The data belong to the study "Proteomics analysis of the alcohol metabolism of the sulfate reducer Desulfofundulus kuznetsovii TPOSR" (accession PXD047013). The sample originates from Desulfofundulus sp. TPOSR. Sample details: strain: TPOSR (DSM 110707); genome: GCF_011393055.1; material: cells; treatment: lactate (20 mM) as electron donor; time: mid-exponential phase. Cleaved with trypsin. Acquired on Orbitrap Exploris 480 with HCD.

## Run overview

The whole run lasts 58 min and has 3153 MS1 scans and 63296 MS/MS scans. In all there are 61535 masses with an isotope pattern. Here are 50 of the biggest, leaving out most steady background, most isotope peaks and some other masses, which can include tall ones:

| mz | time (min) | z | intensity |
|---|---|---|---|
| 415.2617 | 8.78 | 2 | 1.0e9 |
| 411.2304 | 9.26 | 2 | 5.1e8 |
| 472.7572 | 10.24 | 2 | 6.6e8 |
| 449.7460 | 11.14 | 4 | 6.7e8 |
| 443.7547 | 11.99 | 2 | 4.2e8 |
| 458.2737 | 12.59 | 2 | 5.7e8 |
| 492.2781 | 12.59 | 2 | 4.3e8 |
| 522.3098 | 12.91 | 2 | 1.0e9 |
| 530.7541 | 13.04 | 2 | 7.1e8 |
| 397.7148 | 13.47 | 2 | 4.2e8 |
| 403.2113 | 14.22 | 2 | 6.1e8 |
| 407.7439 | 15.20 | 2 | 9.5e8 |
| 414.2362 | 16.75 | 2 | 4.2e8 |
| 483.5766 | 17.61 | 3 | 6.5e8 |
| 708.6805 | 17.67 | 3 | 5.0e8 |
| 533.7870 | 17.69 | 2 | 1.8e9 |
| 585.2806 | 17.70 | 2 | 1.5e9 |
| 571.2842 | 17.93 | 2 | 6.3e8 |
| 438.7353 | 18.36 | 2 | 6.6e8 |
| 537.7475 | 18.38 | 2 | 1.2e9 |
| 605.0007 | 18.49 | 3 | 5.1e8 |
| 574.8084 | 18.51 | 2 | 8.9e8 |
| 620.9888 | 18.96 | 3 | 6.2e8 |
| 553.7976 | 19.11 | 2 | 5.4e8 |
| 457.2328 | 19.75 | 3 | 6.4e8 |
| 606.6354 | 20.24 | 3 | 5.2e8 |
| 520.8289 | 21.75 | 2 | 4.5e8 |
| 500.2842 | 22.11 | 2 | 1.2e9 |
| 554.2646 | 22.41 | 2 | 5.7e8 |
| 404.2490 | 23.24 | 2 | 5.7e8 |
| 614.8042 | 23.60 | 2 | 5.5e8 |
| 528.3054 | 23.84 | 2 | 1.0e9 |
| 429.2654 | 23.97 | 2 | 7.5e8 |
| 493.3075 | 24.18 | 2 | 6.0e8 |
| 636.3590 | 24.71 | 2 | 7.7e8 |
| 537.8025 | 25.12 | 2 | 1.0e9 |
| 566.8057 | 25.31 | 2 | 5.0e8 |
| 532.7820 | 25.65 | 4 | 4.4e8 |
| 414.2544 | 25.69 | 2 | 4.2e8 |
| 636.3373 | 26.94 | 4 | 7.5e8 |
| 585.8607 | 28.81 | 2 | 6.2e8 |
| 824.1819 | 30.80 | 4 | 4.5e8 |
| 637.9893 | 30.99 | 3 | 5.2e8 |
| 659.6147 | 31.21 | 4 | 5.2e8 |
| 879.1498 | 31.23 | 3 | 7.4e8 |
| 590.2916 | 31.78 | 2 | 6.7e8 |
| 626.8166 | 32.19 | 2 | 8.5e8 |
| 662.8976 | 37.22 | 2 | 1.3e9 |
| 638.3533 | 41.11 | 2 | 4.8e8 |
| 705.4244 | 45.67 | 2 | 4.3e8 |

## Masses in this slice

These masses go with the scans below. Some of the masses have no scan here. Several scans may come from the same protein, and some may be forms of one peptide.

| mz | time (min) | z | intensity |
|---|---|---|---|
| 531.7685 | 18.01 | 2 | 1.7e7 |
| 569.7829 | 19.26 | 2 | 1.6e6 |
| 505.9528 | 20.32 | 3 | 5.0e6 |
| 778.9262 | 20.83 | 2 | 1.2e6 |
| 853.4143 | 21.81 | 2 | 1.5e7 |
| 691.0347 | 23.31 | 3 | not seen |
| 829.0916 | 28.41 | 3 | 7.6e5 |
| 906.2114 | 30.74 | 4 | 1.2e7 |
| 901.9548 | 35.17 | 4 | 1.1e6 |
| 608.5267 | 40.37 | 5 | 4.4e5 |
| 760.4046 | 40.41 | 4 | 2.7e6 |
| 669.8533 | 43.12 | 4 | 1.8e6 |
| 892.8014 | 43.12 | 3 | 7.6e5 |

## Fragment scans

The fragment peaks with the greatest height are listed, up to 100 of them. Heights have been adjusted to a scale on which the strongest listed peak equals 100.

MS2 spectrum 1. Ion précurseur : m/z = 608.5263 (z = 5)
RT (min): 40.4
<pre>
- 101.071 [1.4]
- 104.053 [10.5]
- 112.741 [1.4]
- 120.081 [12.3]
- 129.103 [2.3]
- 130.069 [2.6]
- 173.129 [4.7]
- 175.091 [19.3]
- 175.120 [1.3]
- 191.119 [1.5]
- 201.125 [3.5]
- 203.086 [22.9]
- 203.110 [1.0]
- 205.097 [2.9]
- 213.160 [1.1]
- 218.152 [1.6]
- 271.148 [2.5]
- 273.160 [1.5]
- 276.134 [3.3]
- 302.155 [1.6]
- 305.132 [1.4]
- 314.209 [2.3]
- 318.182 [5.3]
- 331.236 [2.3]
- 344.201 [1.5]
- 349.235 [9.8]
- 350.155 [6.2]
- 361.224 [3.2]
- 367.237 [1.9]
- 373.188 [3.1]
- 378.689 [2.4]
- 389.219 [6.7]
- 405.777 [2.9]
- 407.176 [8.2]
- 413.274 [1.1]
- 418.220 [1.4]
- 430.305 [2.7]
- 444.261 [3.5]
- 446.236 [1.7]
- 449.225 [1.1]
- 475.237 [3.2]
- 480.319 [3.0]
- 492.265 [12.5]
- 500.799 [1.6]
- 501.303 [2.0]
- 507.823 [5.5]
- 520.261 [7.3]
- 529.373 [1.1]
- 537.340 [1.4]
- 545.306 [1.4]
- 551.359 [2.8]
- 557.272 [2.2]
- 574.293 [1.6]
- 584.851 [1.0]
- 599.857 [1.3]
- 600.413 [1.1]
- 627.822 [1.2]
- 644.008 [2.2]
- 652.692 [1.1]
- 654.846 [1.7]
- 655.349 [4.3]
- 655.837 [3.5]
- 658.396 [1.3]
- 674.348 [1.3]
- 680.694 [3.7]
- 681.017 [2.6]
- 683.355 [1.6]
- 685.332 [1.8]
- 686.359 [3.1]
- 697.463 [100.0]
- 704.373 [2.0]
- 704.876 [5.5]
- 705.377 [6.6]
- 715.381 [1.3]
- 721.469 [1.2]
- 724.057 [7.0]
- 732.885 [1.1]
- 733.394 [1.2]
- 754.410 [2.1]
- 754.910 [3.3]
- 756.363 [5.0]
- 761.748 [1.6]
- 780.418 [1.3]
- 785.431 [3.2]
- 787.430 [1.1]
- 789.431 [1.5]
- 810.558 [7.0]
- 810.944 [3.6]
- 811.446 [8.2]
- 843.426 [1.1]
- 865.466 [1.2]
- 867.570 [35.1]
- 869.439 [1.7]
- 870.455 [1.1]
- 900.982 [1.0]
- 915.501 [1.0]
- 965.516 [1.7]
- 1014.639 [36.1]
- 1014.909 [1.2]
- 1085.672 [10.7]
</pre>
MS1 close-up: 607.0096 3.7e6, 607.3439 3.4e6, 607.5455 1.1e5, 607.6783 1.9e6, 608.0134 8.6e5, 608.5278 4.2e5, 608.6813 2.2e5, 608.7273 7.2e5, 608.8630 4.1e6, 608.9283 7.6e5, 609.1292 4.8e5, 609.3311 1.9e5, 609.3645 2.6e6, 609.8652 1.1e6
Best hit: AREEAQAIIQQATKAGEEKAQEIVEAAR (90%)
Annotation: {"175.120": "y1", "446.236": "y4", "545.306": "y5", "273.160": "y5 2+", "658.396": "y6", "787.430": "y7", "915.501": "y8", "715.381": "y13 2+", "865.466": "y16 2+", "900.982": "y17 2+", "686.359": "y19 3+", "724.057": "y20 3+", "761.748": "y21 3+", "785.431": "y22 3+", "557.272": "b5", "685.332": "b6", "756.363": "b7", "378.689": "b7 2+", "869.439": "b8", "655.349": "b12 2+", "965.516": "b9-NH3", "101.071": "imm(Q)"}

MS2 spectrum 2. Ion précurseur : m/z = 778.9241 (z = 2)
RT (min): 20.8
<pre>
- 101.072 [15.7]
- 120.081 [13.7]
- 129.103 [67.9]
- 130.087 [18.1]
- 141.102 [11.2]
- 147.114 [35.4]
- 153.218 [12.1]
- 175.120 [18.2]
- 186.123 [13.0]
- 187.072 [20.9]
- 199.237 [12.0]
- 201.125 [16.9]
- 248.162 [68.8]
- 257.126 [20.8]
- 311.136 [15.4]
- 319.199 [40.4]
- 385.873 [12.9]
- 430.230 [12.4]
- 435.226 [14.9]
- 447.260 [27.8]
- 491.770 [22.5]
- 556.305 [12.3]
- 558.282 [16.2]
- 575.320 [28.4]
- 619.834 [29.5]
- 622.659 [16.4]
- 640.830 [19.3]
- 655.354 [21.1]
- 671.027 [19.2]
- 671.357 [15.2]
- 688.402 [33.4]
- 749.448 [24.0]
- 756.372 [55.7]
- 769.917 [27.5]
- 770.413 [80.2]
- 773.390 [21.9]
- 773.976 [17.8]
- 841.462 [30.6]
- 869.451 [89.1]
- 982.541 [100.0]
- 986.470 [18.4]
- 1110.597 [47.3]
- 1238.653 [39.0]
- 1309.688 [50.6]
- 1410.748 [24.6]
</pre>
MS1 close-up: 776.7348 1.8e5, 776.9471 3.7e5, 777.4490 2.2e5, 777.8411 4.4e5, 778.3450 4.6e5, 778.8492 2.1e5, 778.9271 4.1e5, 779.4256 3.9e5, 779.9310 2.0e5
Relative to scan 1, this peptide measures about 1481.76 Da lighter. Shared peaks include scan 1's b7, b8 and b12 2+.
Best hit: AREEAQAIIQQATK (99%)
Annotation: {"147.114": "y1", "248.162": "y2", "319.199": "y3", "447.260": "y4", "575.320": "y5", "688.402": "y6", "756.372": "b7", "869.451": "b8", "435.226": "b8 2+", "982.541": "b9", "491.770": "b9 2+", "1110.597": "b10", "1238.653": "b11", "619.834": "b11 2+", "1309.688": "b12", "655.354": "b12 2+", "1410.748": "b13", "129.103": "y1-H2O", "130.087": "y1-NH3", "430.230": "y4-NH3", "558.282": "y5-NH3", "841.462": "a8", "769.917": "prec-H2O 2+", "770.413": "prec-NH3 2+", "257.126": "int(QQ)", "101.072": "imm(Q)"}

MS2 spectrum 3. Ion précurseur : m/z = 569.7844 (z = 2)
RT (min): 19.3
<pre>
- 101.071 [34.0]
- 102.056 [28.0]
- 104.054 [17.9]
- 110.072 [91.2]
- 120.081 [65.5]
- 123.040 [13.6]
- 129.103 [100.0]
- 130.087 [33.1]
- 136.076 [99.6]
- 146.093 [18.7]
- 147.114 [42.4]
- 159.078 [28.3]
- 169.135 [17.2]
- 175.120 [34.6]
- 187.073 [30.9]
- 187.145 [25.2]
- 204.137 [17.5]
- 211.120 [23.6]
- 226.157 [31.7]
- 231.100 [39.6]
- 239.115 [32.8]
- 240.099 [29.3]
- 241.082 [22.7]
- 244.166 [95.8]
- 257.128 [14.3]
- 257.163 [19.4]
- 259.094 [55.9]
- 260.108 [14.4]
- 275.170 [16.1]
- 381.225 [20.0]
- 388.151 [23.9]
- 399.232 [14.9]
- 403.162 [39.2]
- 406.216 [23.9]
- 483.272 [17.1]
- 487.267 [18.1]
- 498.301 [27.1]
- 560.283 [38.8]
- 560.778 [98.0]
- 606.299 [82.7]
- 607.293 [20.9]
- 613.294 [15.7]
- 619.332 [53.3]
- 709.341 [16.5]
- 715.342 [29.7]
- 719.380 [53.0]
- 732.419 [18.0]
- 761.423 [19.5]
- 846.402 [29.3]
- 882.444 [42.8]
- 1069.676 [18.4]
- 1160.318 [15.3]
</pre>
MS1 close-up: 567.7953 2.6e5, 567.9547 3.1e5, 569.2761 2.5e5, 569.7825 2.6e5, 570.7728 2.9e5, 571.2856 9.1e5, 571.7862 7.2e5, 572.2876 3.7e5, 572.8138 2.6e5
Best hit: QQYLAEMQK (99%)
Annotation: {"147.114": "y1", "275.170": "y2", "406.216": "y3", "606.299": "y5", "719.380": "y6", "882.444": "y7", "257.128": "b2", "129.103": "y1-H2O", "130.087": "y1-NH3", "257.163": "y2-H2O", "239.115": "b2-H2O", "240.099": "b2-NH3", "403.162": "b3-NH3", "715.342": "b6-H2O", "846.402": "b7-H2O", "101.071": "a1", "560.778": "prec-H2O 2+", "102.056": "imm(E)", "104.054": "imm(M)", "136.076": "imm(Y)"}

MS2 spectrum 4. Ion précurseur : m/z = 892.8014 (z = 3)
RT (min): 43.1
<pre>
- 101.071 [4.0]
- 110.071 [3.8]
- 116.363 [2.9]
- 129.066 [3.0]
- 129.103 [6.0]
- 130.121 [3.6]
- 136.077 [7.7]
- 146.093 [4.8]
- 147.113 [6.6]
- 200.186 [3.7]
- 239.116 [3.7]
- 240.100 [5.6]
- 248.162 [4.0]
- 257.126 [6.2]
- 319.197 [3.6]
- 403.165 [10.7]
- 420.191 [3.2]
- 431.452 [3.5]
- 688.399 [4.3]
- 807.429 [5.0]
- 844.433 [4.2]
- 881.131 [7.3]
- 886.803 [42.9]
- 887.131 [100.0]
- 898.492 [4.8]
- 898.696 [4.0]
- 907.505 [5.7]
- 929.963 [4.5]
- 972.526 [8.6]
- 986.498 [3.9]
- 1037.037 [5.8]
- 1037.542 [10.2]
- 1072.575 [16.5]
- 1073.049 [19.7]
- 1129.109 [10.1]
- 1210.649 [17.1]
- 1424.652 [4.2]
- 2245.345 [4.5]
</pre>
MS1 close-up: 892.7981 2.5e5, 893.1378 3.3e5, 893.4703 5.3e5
Relative to scan 2, this peptide measures about 1119.55 Da heavier. The peaks in common include that scan's y1, y2, y3 and y6.
Best hit: QQYLAEMQKAREEAQAIIQQATK (90%)
Annotation: {"147.113": "y1", "248.162": "y2", "319.197": "y3", "688.399": "y6", "972.526": "y17 2+", "1037.037": "y18 2+", "1072.575": "y19 2+", "1129.109": "y20 2+", "1210.649": "y21 2+", "807.429": "y21 3+", "257.126": "b2", "420.191": "b3", "129.103": "y1-H2O", "898.492": "y16-NH3 2+", "239.116": "b2-H2O", "240.100": "b2-NH3", "403.165": "b3-NH3", "929.963": "b16-NH3 2+", "986.498": "b17-NH3 2+", "101.071": "a1", "886.803": "prec-H2O 3+", "887.131": "prec-NH3 3+", "136.077": "imm(Y)", "1037.542": "y18 2+ M+1"}

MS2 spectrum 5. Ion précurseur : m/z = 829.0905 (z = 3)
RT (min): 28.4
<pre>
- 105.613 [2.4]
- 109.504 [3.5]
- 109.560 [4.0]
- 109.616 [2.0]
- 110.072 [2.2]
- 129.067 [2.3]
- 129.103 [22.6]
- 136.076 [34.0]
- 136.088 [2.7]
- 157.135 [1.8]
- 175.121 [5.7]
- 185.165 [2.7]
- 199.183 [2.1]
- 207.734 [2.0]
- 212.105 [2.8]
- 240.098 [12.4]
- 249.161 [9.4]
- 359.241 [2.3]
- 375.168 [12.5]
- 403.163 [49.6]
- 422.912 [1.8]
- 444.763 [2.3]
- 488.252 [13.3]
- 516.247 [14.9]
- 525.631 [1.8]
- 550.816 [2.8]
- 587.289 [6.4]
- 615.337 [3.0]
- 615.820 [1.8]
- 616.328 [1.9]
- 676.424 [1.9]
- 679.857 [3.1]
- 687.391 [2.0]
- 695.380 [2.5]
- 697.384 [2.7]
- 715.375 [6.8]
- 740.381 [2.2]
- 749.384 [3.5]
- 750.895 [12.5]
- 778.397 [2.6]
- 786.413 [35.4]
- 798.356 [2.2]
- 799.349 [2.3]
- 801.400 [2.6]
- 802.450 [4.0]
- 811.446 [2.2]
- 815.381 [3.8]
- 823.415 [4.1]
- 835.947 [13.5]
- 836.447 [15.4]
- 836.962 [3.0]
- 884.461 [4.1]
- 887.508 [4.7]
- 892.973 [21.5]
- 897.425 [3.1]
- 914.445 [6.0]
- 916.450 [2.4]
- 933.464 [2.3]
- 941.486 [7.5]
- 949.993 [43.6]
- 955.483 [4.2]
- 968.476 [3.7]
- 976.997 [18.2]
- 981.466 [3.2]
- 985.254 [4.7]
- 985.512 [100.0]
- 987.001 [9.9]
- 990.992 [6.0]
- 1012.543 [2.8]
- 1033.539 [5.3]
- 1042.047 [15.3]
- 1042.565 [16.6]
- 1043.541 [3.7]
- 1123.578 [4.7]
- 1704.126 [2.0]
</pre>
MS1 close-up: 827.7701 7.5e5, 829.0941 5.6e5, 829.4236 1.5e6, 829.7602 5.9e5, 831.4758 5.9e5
Best hit: [Gln->pyro-Glu]-QQYIANNVAAAEEERKQAEALR (99%)
Annotation: {"175.121": "y1", "359.241": "y3", "687.391": "y6", "550.816": "y9 2+", "615.337": "y10 2+", "679.857": "y11 2+", "715.375": "y12 2+", "750.895": "y13 2+", "786.413": "y14 2+", "835.947": "y15 2+", "892.973": "y16 2+", "949.993": "y17 2+", "985.512": "y18 2+", "1042.047": "y19 2+", "1123.578": "y20 2+", "240.098": "b2", "403.163": "b3", "516.247": "b4", "587.289": "b5", "815.381": "b7", "914.445": "b8", "884.461": "y16-NH3 2+", "941.486": "y17-NH3 2+", "976.997": "y18-NH3 2+", "1033.539": "y19-NH3 2+", "798.356": "b7-NH3", "897.425": "b8-NH3", "990.992": "b18-NH3 2+", "212.105": "a2", "375.168": "a3", "488.252": "a4", "823.415": "prec-NH3 3+", "136.076": "imm(Y)", "836.447": "y15 2+ M+1"}

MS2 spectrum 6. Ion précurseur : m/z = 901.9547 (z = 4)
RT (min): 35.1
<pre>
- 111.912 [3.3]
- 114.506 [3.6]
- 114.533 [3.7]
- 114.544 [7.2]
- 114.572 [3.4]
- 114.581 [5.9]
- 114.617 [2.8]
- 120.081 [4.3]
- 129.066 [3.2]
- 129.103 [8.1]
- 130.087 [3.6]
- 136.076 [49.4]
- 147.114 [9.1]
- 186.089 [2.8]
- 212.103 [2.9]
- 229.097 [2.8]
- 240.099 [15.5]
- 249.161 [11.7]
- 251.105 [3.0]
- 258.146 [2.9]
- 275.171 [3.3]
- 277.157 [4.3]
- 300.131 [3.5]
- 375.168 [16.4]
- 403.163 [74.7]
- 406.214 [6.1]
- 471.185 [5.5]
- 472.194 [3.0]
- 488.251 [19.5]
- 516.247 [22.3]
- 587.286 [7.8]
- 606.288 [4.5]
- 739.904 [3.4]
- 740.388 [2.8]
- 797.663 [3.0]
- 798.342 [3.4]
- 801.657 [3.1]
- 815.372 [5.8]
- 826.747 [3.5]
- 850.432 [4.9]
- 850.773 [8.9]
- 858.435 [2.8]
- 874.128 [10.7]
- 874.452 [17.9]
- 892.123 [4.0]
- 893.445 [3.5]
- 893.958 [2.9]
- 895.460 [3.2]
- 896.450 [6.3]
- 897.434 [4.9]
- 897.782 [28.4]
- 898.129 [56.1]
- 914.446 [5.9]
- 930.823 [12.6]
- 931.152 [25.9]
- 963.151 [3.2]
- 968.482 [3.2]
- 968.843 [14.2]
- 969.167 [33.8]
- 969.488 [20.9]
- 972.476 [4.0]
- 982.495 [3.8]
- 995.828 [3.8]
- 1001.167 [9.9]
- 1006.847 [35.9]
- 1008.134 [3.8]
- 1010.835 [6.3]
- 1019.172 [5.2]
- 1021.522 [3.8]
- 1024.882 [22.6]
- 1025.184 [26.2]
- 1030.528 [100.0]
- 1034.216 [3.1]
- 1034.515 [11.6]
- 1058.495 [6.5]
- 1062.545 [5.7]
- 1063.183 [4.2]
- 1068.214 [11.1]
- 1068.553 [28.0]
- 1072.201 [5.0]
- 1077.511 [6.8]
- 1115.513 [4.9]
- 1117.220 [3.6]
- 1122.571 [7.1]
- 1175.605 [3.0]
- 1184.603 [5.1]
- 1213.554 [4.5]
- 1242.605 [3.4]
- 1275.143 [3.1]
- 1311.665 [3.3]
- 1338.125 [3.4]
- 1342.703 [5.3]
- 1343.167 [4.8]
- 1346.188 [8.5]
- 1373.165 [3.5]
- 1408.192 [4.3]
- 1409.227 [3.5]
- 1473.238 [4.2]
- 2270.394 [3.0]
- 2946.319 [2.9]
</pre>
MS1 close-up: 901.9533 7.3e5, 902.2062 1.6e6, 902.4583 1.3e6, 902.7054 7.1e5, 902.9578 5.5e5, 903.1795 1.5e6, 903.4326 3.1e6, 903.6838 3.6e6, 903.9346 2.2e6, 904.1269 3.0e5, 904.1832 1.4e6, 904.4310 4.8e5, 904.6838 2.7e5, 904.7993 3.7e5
Relative to scan 5, the neutral mass is about 1119.54 Da heavier. Recurring here: that scan's b2, b3, b4, b5, b7 and b8. Shifted by that mass, divided by the ion's charge: that scan's y12 2+ to 1275.143 (y21 2+ here), y14 2+ to 1346.188 (y23 2+ here).
Best hit: [Gln->pyro-Glu]-QQYIANNVAAAEEERKQAEALRQQYLAEMQK (90%)
Annotation: {"147.114": "y1", "275.171": "y2", "406.214": "y3", "606.288": "y5", "739.904": "y12 2+", "826.747": "y20 3+", "1275.143": "y21 2+", "850.432": "y21 3+", "1346.188": "y23 2+", "897.782": "y23 3+", "930.823": "y24 3+", "968.843": "y25 3+", "1006.847": "y26 3+", "1030.528": "y27 3+", "1068.214": "y28 3+", "1122.571": "y29 3+", "240.099": "b2", "403.163": "b3", "516.247": "b4", "587.286": "b5", "815.372": "b7", "914.446": "b8", "129.103": "y1-H2O", "130.087": "y1-NH3", "258.146": "y2-NH3", "895.460": "y15-NH3 2+", "798.342": "b7-NH3", "212.103": "a2", "375.168": "a3", "488.251": "a4", "897.434": "prec-H2O 4+", "186.089": "int(AN)", "229.097": "int(NN)", "249.161": "int(YI-CO)", "277.157": "int(YI)", "300.131": "int(ANN)", "136.076": "imm(Y)", "850.773": "y21 3+ M+1", "931.152": "y24 3+ M+1", "1068.553": "y28 3+ M+1"}

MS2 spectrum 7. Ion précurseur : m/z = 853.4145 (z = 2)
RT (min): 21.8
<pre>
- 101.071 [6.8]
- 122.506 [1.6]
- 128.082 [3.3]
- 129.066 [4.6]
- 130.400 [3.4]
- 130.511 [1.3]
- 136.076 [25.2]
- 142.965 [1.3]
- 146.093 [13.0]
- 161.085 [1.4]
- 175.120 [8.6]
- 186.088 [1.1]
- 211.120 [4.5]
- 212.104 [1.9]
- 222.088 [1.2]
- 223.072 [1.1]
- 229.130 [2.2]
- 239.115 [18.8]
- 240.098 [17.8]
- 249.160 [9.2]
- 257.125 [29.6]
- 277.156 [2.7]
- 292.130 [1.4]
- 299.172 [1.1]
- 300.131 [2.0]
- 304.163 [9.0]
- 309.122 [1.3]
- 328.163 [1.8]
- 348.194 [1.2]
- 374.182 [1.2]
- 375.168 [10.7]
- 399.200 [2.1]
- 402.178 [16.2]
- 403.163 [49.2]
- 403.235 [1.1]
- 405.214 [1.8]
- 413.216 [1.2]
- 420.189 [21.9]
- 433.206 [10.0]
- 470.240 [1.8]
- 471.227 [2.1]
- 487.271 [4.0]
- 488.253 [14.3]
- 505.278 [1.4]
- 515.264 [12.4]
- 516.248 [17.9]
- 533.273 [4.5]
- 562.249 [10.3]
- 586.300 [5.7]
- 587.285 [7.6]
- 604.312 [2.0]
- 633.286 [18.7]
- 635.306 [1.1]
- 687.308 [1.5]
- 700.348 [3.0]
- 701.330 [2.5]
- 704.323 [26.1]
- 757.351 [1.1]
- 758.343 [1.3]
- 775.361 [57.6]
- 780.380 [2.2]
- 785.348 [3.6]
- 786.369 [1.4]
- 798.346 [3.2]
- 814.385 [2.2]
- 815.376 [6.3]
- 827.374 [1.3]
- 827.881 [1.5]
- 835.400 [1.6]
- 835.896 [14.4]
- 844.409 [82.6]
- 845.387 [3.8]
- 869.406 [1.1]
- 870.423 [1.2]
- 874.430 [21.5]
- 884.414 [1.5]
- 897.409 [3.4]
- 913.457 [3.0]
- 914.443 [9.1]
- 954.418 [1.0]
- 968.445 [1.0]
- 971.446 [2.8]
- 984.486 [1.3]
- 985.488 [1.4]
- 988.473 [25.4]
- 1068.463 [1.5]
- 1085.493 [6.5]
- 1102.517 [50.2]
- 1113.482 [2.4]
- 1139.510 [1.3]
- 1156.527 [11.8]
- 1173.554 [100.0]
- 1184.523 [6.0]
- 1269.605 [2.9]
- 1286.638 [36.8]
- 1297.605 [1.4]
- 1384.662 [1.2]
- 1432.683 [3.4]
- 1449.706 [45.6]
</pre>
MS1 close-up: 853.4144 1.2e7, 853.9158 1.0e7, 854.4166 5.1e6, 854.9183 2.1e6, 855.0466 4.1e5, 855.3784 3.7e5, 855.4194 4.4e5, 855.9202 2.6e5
Best hit: QQYIANNVAAAEEER (99%)
Annotation: {"175.120": "y1", "304.163": "y2", "433.206": "y3", "562.249": "y4", "633.286": "y5", "704.323": "y6", "775.361": "y7", "874.430": "y8", "988.473": "y9", "1102.517": "y10", "1173.554": "y11", "587.285": "y11 2+", "1286.638": "y12", "1449.706": "y13", "257.125": "b2", "420.189": "b3", "533.273": "b4", "604.312": "b5", "757.351": "y7-H2O", "971.446": "y9-NH3", "1085.493": "y10-NH3", "1156.527": "y11-NH3", "1269.605": "y12-NH3", "635.306": "y12-NH3 2+", "1432.683": "y13-NH3", "780.380": "y14-H2O 2+", "239.115": "b2-H2O", "240.098": "b2-NH3", "402.178": "b3-H2O", "403.163": "b3-NH3", "515.264": "b4-H2O", "516.248": "b4-NH3", "586.300": "b5-H2O", "700.348": "b6-H2O", "701.330": "b6-NH3", "814.385": "b7-H2O", "815.376": "b7-NH3", "913.457": "b8-H2O", "914.443": "b8-NH3", "984.486": "b9-H2O", "1384.662": "b13-H2O", "101.071": "a1", "229.130": "a2", "505.278": "a4", "844.409": "prec-H2O 2+", "186.088": "int(AN)", "249.160": "int(YI-CO)", "277.156": "int(YI)", "292.130": "int(QY)", "299.172": "int(IAN)", "300.131": "int(ANN)", "328.163": "int(NNV)", "348.194": "int(YIA)", "399.200": "int(ANNV)", "405.214": "int(QYI)", "413.216": "int(IANN)", "136.076": "imm(Y)", "985.488": "b9-H2O M+1"}

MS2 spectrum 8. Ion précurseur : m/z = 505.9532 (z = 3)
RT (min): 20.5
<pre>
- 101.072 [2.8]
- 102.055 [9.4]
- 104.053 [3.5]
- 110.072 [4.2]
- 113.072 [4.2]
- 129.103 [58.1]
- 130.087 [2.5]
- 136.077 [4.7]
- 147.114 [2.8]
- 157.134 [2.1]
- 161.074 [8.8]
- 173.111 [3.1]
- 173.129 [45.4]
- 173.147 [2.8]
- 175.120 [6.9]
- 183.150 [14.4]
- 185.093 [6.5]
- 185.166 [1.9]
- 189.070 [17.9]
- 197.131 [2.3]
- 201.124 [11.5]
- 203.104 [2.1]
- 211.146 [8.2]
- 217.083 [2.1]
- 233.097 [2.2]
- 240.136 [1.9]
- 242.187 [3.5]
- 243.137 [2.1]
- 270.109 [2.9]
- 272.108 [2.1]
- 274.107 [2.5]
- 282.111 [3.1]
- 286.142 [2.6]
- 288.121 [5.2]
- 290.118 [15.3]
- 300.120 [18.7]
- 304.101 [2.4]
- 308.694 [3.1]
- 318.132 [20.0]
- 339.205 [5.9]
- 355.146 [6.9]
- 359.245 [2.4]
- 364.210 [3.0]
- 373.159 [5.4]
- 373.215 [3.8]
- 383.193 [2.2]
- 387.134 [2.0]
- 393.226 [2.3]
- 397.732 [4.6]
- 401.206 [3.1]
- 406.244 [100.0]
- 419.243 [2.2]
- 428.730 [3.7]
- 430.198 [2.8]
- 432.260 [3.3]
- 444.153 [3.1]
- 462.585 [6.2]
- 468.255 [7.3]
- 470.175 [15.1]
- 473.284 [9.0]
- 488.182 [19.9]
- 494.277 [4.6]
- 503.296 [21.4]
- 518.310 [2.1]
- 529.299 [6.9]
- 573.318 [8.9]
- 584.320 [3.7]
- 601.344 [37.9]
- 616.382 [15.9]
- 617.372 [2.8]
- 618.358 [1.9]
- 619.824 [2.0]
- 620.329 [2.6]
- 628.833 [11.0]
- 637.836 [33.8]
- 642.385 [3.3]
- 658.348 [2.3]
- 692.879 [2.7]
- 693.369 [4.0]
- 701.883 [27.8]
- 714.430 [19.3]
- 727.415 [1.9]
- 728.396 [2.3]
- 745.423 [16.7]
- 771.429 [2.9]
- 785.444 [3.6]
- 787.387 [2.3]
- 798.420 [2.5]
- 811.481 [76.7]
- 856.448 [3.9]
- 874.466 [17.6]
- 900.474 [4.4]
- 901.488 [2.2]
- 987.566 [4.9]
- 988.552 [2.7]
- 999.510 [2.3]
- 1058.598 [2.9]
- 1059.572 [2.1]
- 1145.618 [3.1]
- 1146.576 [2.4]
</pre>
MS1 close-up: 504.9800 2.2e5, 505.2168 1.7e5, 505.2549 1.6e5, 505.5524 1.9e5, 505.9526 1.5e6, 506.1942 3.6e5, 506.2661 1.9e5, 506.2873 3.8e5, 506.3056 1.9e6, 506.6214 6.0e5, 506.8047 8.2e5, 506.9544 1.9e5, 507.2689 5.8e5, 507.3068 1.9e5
Best hit: IKESALEEIAREK (99%)
Annotation: {"147.114": "y1", "432.260": "y3", "503.296": "y4", "616.382": "y5", "308.694": "y5 2+", "745.423": "y6", "373.215": "y6 2+", "874.466": "y7", "494.277": "y8 2+", "1058.598": "y9", "1145.618": "y10", "573.318": "y10 2+", "637.836": "y11 2+", "701.883": "y12 2+", "468.255": "y12 3+", "242.187": "b2", "529.299": "b5", "642.385": "b6", "771.429": "b7", "900.474": "b8", "129.103": "y1-H2O", "130.087": "y1-NH3", "727.415": "y6-H2O", "728.396": "y6-NH3", "364.210": "y6-H2O 2+", "856.448": "y7-H2O", "428.730": "y7-H2O 2+", "628.833": "y11-H2O 2+", "692.879": "y12-H2O 2+", "693.369": "y12-NH3 2+", "270.109": "int(ESA-H2O)", "288.121": "int(ESA)", "401.206": "int(ESAL)", "102.055": "imm(E)"}

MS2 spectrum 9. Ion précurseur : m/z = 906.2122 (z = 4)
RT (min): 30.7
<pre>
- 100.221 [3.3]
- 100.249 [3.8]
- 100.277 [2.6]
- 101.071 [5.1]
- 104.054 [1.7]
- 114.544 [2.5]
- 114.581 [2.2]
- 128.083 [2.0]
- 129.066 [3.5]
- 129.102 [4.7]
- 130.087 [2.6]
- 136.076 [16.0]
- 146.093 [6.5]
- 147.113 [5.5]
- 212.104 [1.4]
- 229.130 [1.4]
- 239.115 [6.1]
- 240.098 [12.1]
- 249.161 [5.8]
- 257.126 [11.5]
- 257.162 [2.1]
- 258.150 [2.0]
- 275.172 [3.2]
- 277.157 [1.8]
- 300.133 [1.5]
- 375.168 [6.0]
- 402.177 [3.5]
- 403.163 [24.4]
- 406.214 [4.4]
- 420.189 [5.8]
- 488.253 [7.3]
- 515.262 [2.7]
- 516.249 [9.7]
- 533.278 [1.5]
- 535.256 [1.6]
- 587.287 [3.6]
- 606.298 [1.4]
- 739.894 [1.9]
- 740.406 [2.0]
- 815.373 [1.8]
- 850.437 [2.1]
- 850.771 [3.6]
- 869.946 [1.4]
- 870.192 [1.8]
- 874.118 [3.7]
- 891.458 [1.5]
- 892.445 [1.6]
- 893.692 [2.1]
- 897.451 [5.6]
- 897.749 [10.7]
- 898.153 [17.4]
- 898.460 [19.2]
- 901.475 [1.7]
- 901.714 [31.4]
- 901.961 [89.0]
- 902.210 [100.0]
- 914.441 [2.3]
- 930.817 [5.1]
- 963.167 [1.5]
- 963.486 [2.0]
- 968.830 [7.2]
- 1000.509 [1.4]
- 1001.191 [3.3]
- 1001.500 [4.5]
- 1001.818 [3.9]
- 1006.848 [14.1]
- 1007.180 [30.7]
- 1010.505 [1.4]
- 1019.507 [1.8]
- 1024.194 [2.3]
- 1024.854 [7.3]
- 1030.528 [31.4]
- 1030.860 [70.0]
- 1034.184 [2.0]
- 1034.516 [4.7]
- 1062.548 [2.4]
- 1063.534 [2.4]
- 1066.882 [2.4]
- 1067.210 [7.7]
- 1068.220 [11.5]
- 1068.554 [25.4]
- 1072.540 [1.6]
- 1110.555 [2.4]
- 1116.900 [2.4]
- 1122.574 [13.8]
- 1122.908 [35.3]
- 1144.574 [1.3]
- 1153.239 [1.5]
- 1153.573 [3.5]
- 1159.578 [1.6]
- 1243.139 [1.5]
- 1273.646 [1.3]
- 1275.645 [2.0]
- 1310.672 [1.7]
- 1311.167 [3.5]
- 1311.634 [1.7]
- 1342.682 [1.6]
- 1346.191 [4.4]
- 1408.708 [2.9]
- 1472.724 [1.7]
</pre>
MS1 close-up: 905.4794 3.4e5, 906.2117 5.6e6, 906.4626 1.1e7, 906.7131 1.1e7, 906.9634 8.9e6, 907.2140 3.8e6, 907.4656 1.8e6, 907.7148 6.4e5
Relative to scan 6, this peptide measures about 17.03 Da heavier. The peaks in common include scan 6's y21 3+, y23 2+, y24 3+, y25 3+, y26 3+, y27 3+, y28 3+ and y29 3+. Shifted by that mass: scan 6's b2 to 257.126, b3 to 420.189, b4 to 533.278.
Best hit: QQYIANNVAAAEEERKQAEALRQQYLAEMQK (99%)
Annotation: {"147.113": "y1", "275.172": "y2", "406.214": "y3", "535.256": "y4", "606.298": "y5", "1010.505": "y8", "739.894": "y12 2+", "850.437": "y21 3+", "1310.672": "y22 2+", "874.118": "y22 3+", "1346.191": "y23 2+", "930.817": "y24 3+", "968.830": "y25 3+", "1006.848": "y26 3+", "1030.528": "y27 3+", "1068.220": "y28 3+", "1122.574": "y29 3+", "257.126": "b2", "420.189": "b3", "533.278": "b4", "1144.574": "b11", "1072.540": "b19 2+", "129.102": "y1-H2O", "130.087": "y1-NH3", "257.162": "y2-H2O", "258.150": "y2-NH3", "239.115": "b2-H2O", "240.098": "b2-NH3", "402.177": "b3-H2O", "403.163": "b3-NH3", "515.262": "b4-H2O", "516.249": "b4-NH3", "587.287": "b5-NH3", "815.373": "b7-NH3", "914.441": "b8-NH3", "963.486": "b17-H2O 2+", "1063.534": "b19-H2O 2+", "101.071": "a1", "229.130": "a2", "901.714": "prec-H2O 4+", "901.961": "prec-NH3 4+", "249.161": "int(YI-CO)", "277.157": "int(YI)", "300.133": "int(ANN)", "104.054": "imm(M)", "136.076": "imm(Y)", "850.771": "y21 3+ M+1", "902.210": "prec-NH3 4+ M+1", "1007.180": "y26 3+ M+1", "1030.860": "y27 3+ M+1", "1068.554": "y28 3+ M+1", "1122.908": "y29 3+ M+1", "1311.167": "y22 2+ M+1"}

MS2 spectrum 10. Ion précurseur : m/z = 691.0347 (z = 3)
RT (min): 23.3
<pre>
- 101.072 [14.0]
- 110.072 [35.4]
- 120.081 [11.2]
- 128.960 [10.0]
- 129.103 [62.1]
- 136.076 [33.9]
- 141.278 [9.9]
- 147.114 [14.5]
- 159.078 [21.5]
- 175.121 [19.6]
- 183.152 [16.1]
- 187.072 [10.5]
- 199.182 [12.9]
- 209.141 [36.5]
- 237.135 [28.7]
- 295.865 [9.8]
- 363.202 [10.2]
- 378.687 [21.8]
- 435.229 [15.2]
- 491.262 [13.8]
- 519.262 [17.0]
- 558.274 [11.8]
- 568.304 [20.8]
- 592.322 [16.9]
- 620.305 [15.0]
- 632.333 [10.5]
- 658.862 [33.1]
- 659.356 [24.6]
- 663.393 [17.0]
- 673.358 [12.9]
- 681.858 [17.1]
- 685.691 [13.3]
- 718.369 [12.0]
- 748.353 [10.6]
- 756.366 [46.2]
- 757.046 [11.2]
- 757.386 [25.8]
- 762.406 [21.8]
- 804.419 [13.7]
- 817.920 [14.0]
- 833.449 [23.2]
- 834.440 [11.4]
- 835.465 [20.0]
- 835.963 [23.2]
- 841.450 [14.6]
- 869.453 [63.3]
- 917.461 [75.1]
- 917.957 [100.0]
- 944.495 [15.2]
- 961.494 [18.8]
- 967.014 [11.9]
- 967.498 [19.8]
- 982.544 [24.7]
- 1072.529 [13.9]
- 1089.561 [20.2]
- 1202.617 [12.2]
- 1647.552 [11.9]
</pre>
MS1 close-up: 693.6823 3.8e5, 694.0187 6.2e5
Against scan 2, the neutral mass is about 514.25 Da heavier. The peaks in common include that scan's b7, b8, b8 2+, b9 and y1. Shifted by that mass: that scan's y2 to 762.406 (y7 here), y3 to 833.449 (y8 here), y4 to 961.494 (y9 here), y5 to 1089.561 (y10 here).
Best hit: AREEAQAIIQQATKAGEEK (90%)
Annotation: {"147.114": "y1", "762.406": "y7", "833.449": "y8", "961.494": "y9", "1089.561": "y10", "756.366": "b7", "378.687": "b7 2+", "869.453": "b8", "435.229": "b8 2+", "982.544": "b9", "129.103": "y1-H2O", "1072.529": "y10-NH3", "101.072": "imm(Q)"}

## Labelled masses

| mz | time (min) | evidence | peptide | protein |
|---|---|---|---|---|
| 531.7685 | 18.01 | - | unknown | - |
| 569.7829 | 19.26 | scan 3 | QQYLAEMQK | atpF |
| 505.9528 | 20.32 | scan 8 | IKESALEEIAREK | atpF |
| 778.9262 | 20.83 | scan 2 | AREEAQAIIQQATK | atpF |
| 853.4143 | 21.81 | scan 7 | QQYIANNVAAAEEER | atpF |
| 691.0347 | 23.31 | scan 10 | AREEAQAIIQQATKAGEEK | atpF |
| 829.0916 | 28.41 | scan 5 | [Gln->pyro-Glu]-QQYIANNVAAAEEERKQAEALR | atpF |
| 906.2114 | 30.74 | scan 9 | QQYIANNVAAAEEERKQAEALRQQYLAEMQK | atpF |
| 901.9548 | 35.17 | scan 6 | [Gln->pyro-Glu]-QQYIANNVAAAEEERKQAEALRQQYLAEMQK | atpF |
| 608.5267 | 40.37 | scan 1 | AREEAQAIIQQATKAGEEKAQEIVEAAR | atpF |
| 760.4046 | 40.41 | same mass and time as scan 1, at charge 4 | AREEAQAIIQQATKAGEEKAQEIVEAAR | atpF |
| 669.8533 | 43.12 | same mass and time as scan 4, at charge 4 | QQYLAEMQKAREEAQAIIQQATK | atpF |
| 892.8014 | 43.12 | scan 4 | QQYLAEMQKAREEAQAIIQQATK | atpF |

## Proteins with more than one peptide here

- Scans 1, 2, 3, 4, 5, 6, 7, 8, 9 and 10: 9 peptides of ATP synthase subunit b (atpF, A0A1M6HP03, Desulfofundulus thermosubterraneus). These scans cover residues 40-98 and 104-116 of its 164 residues.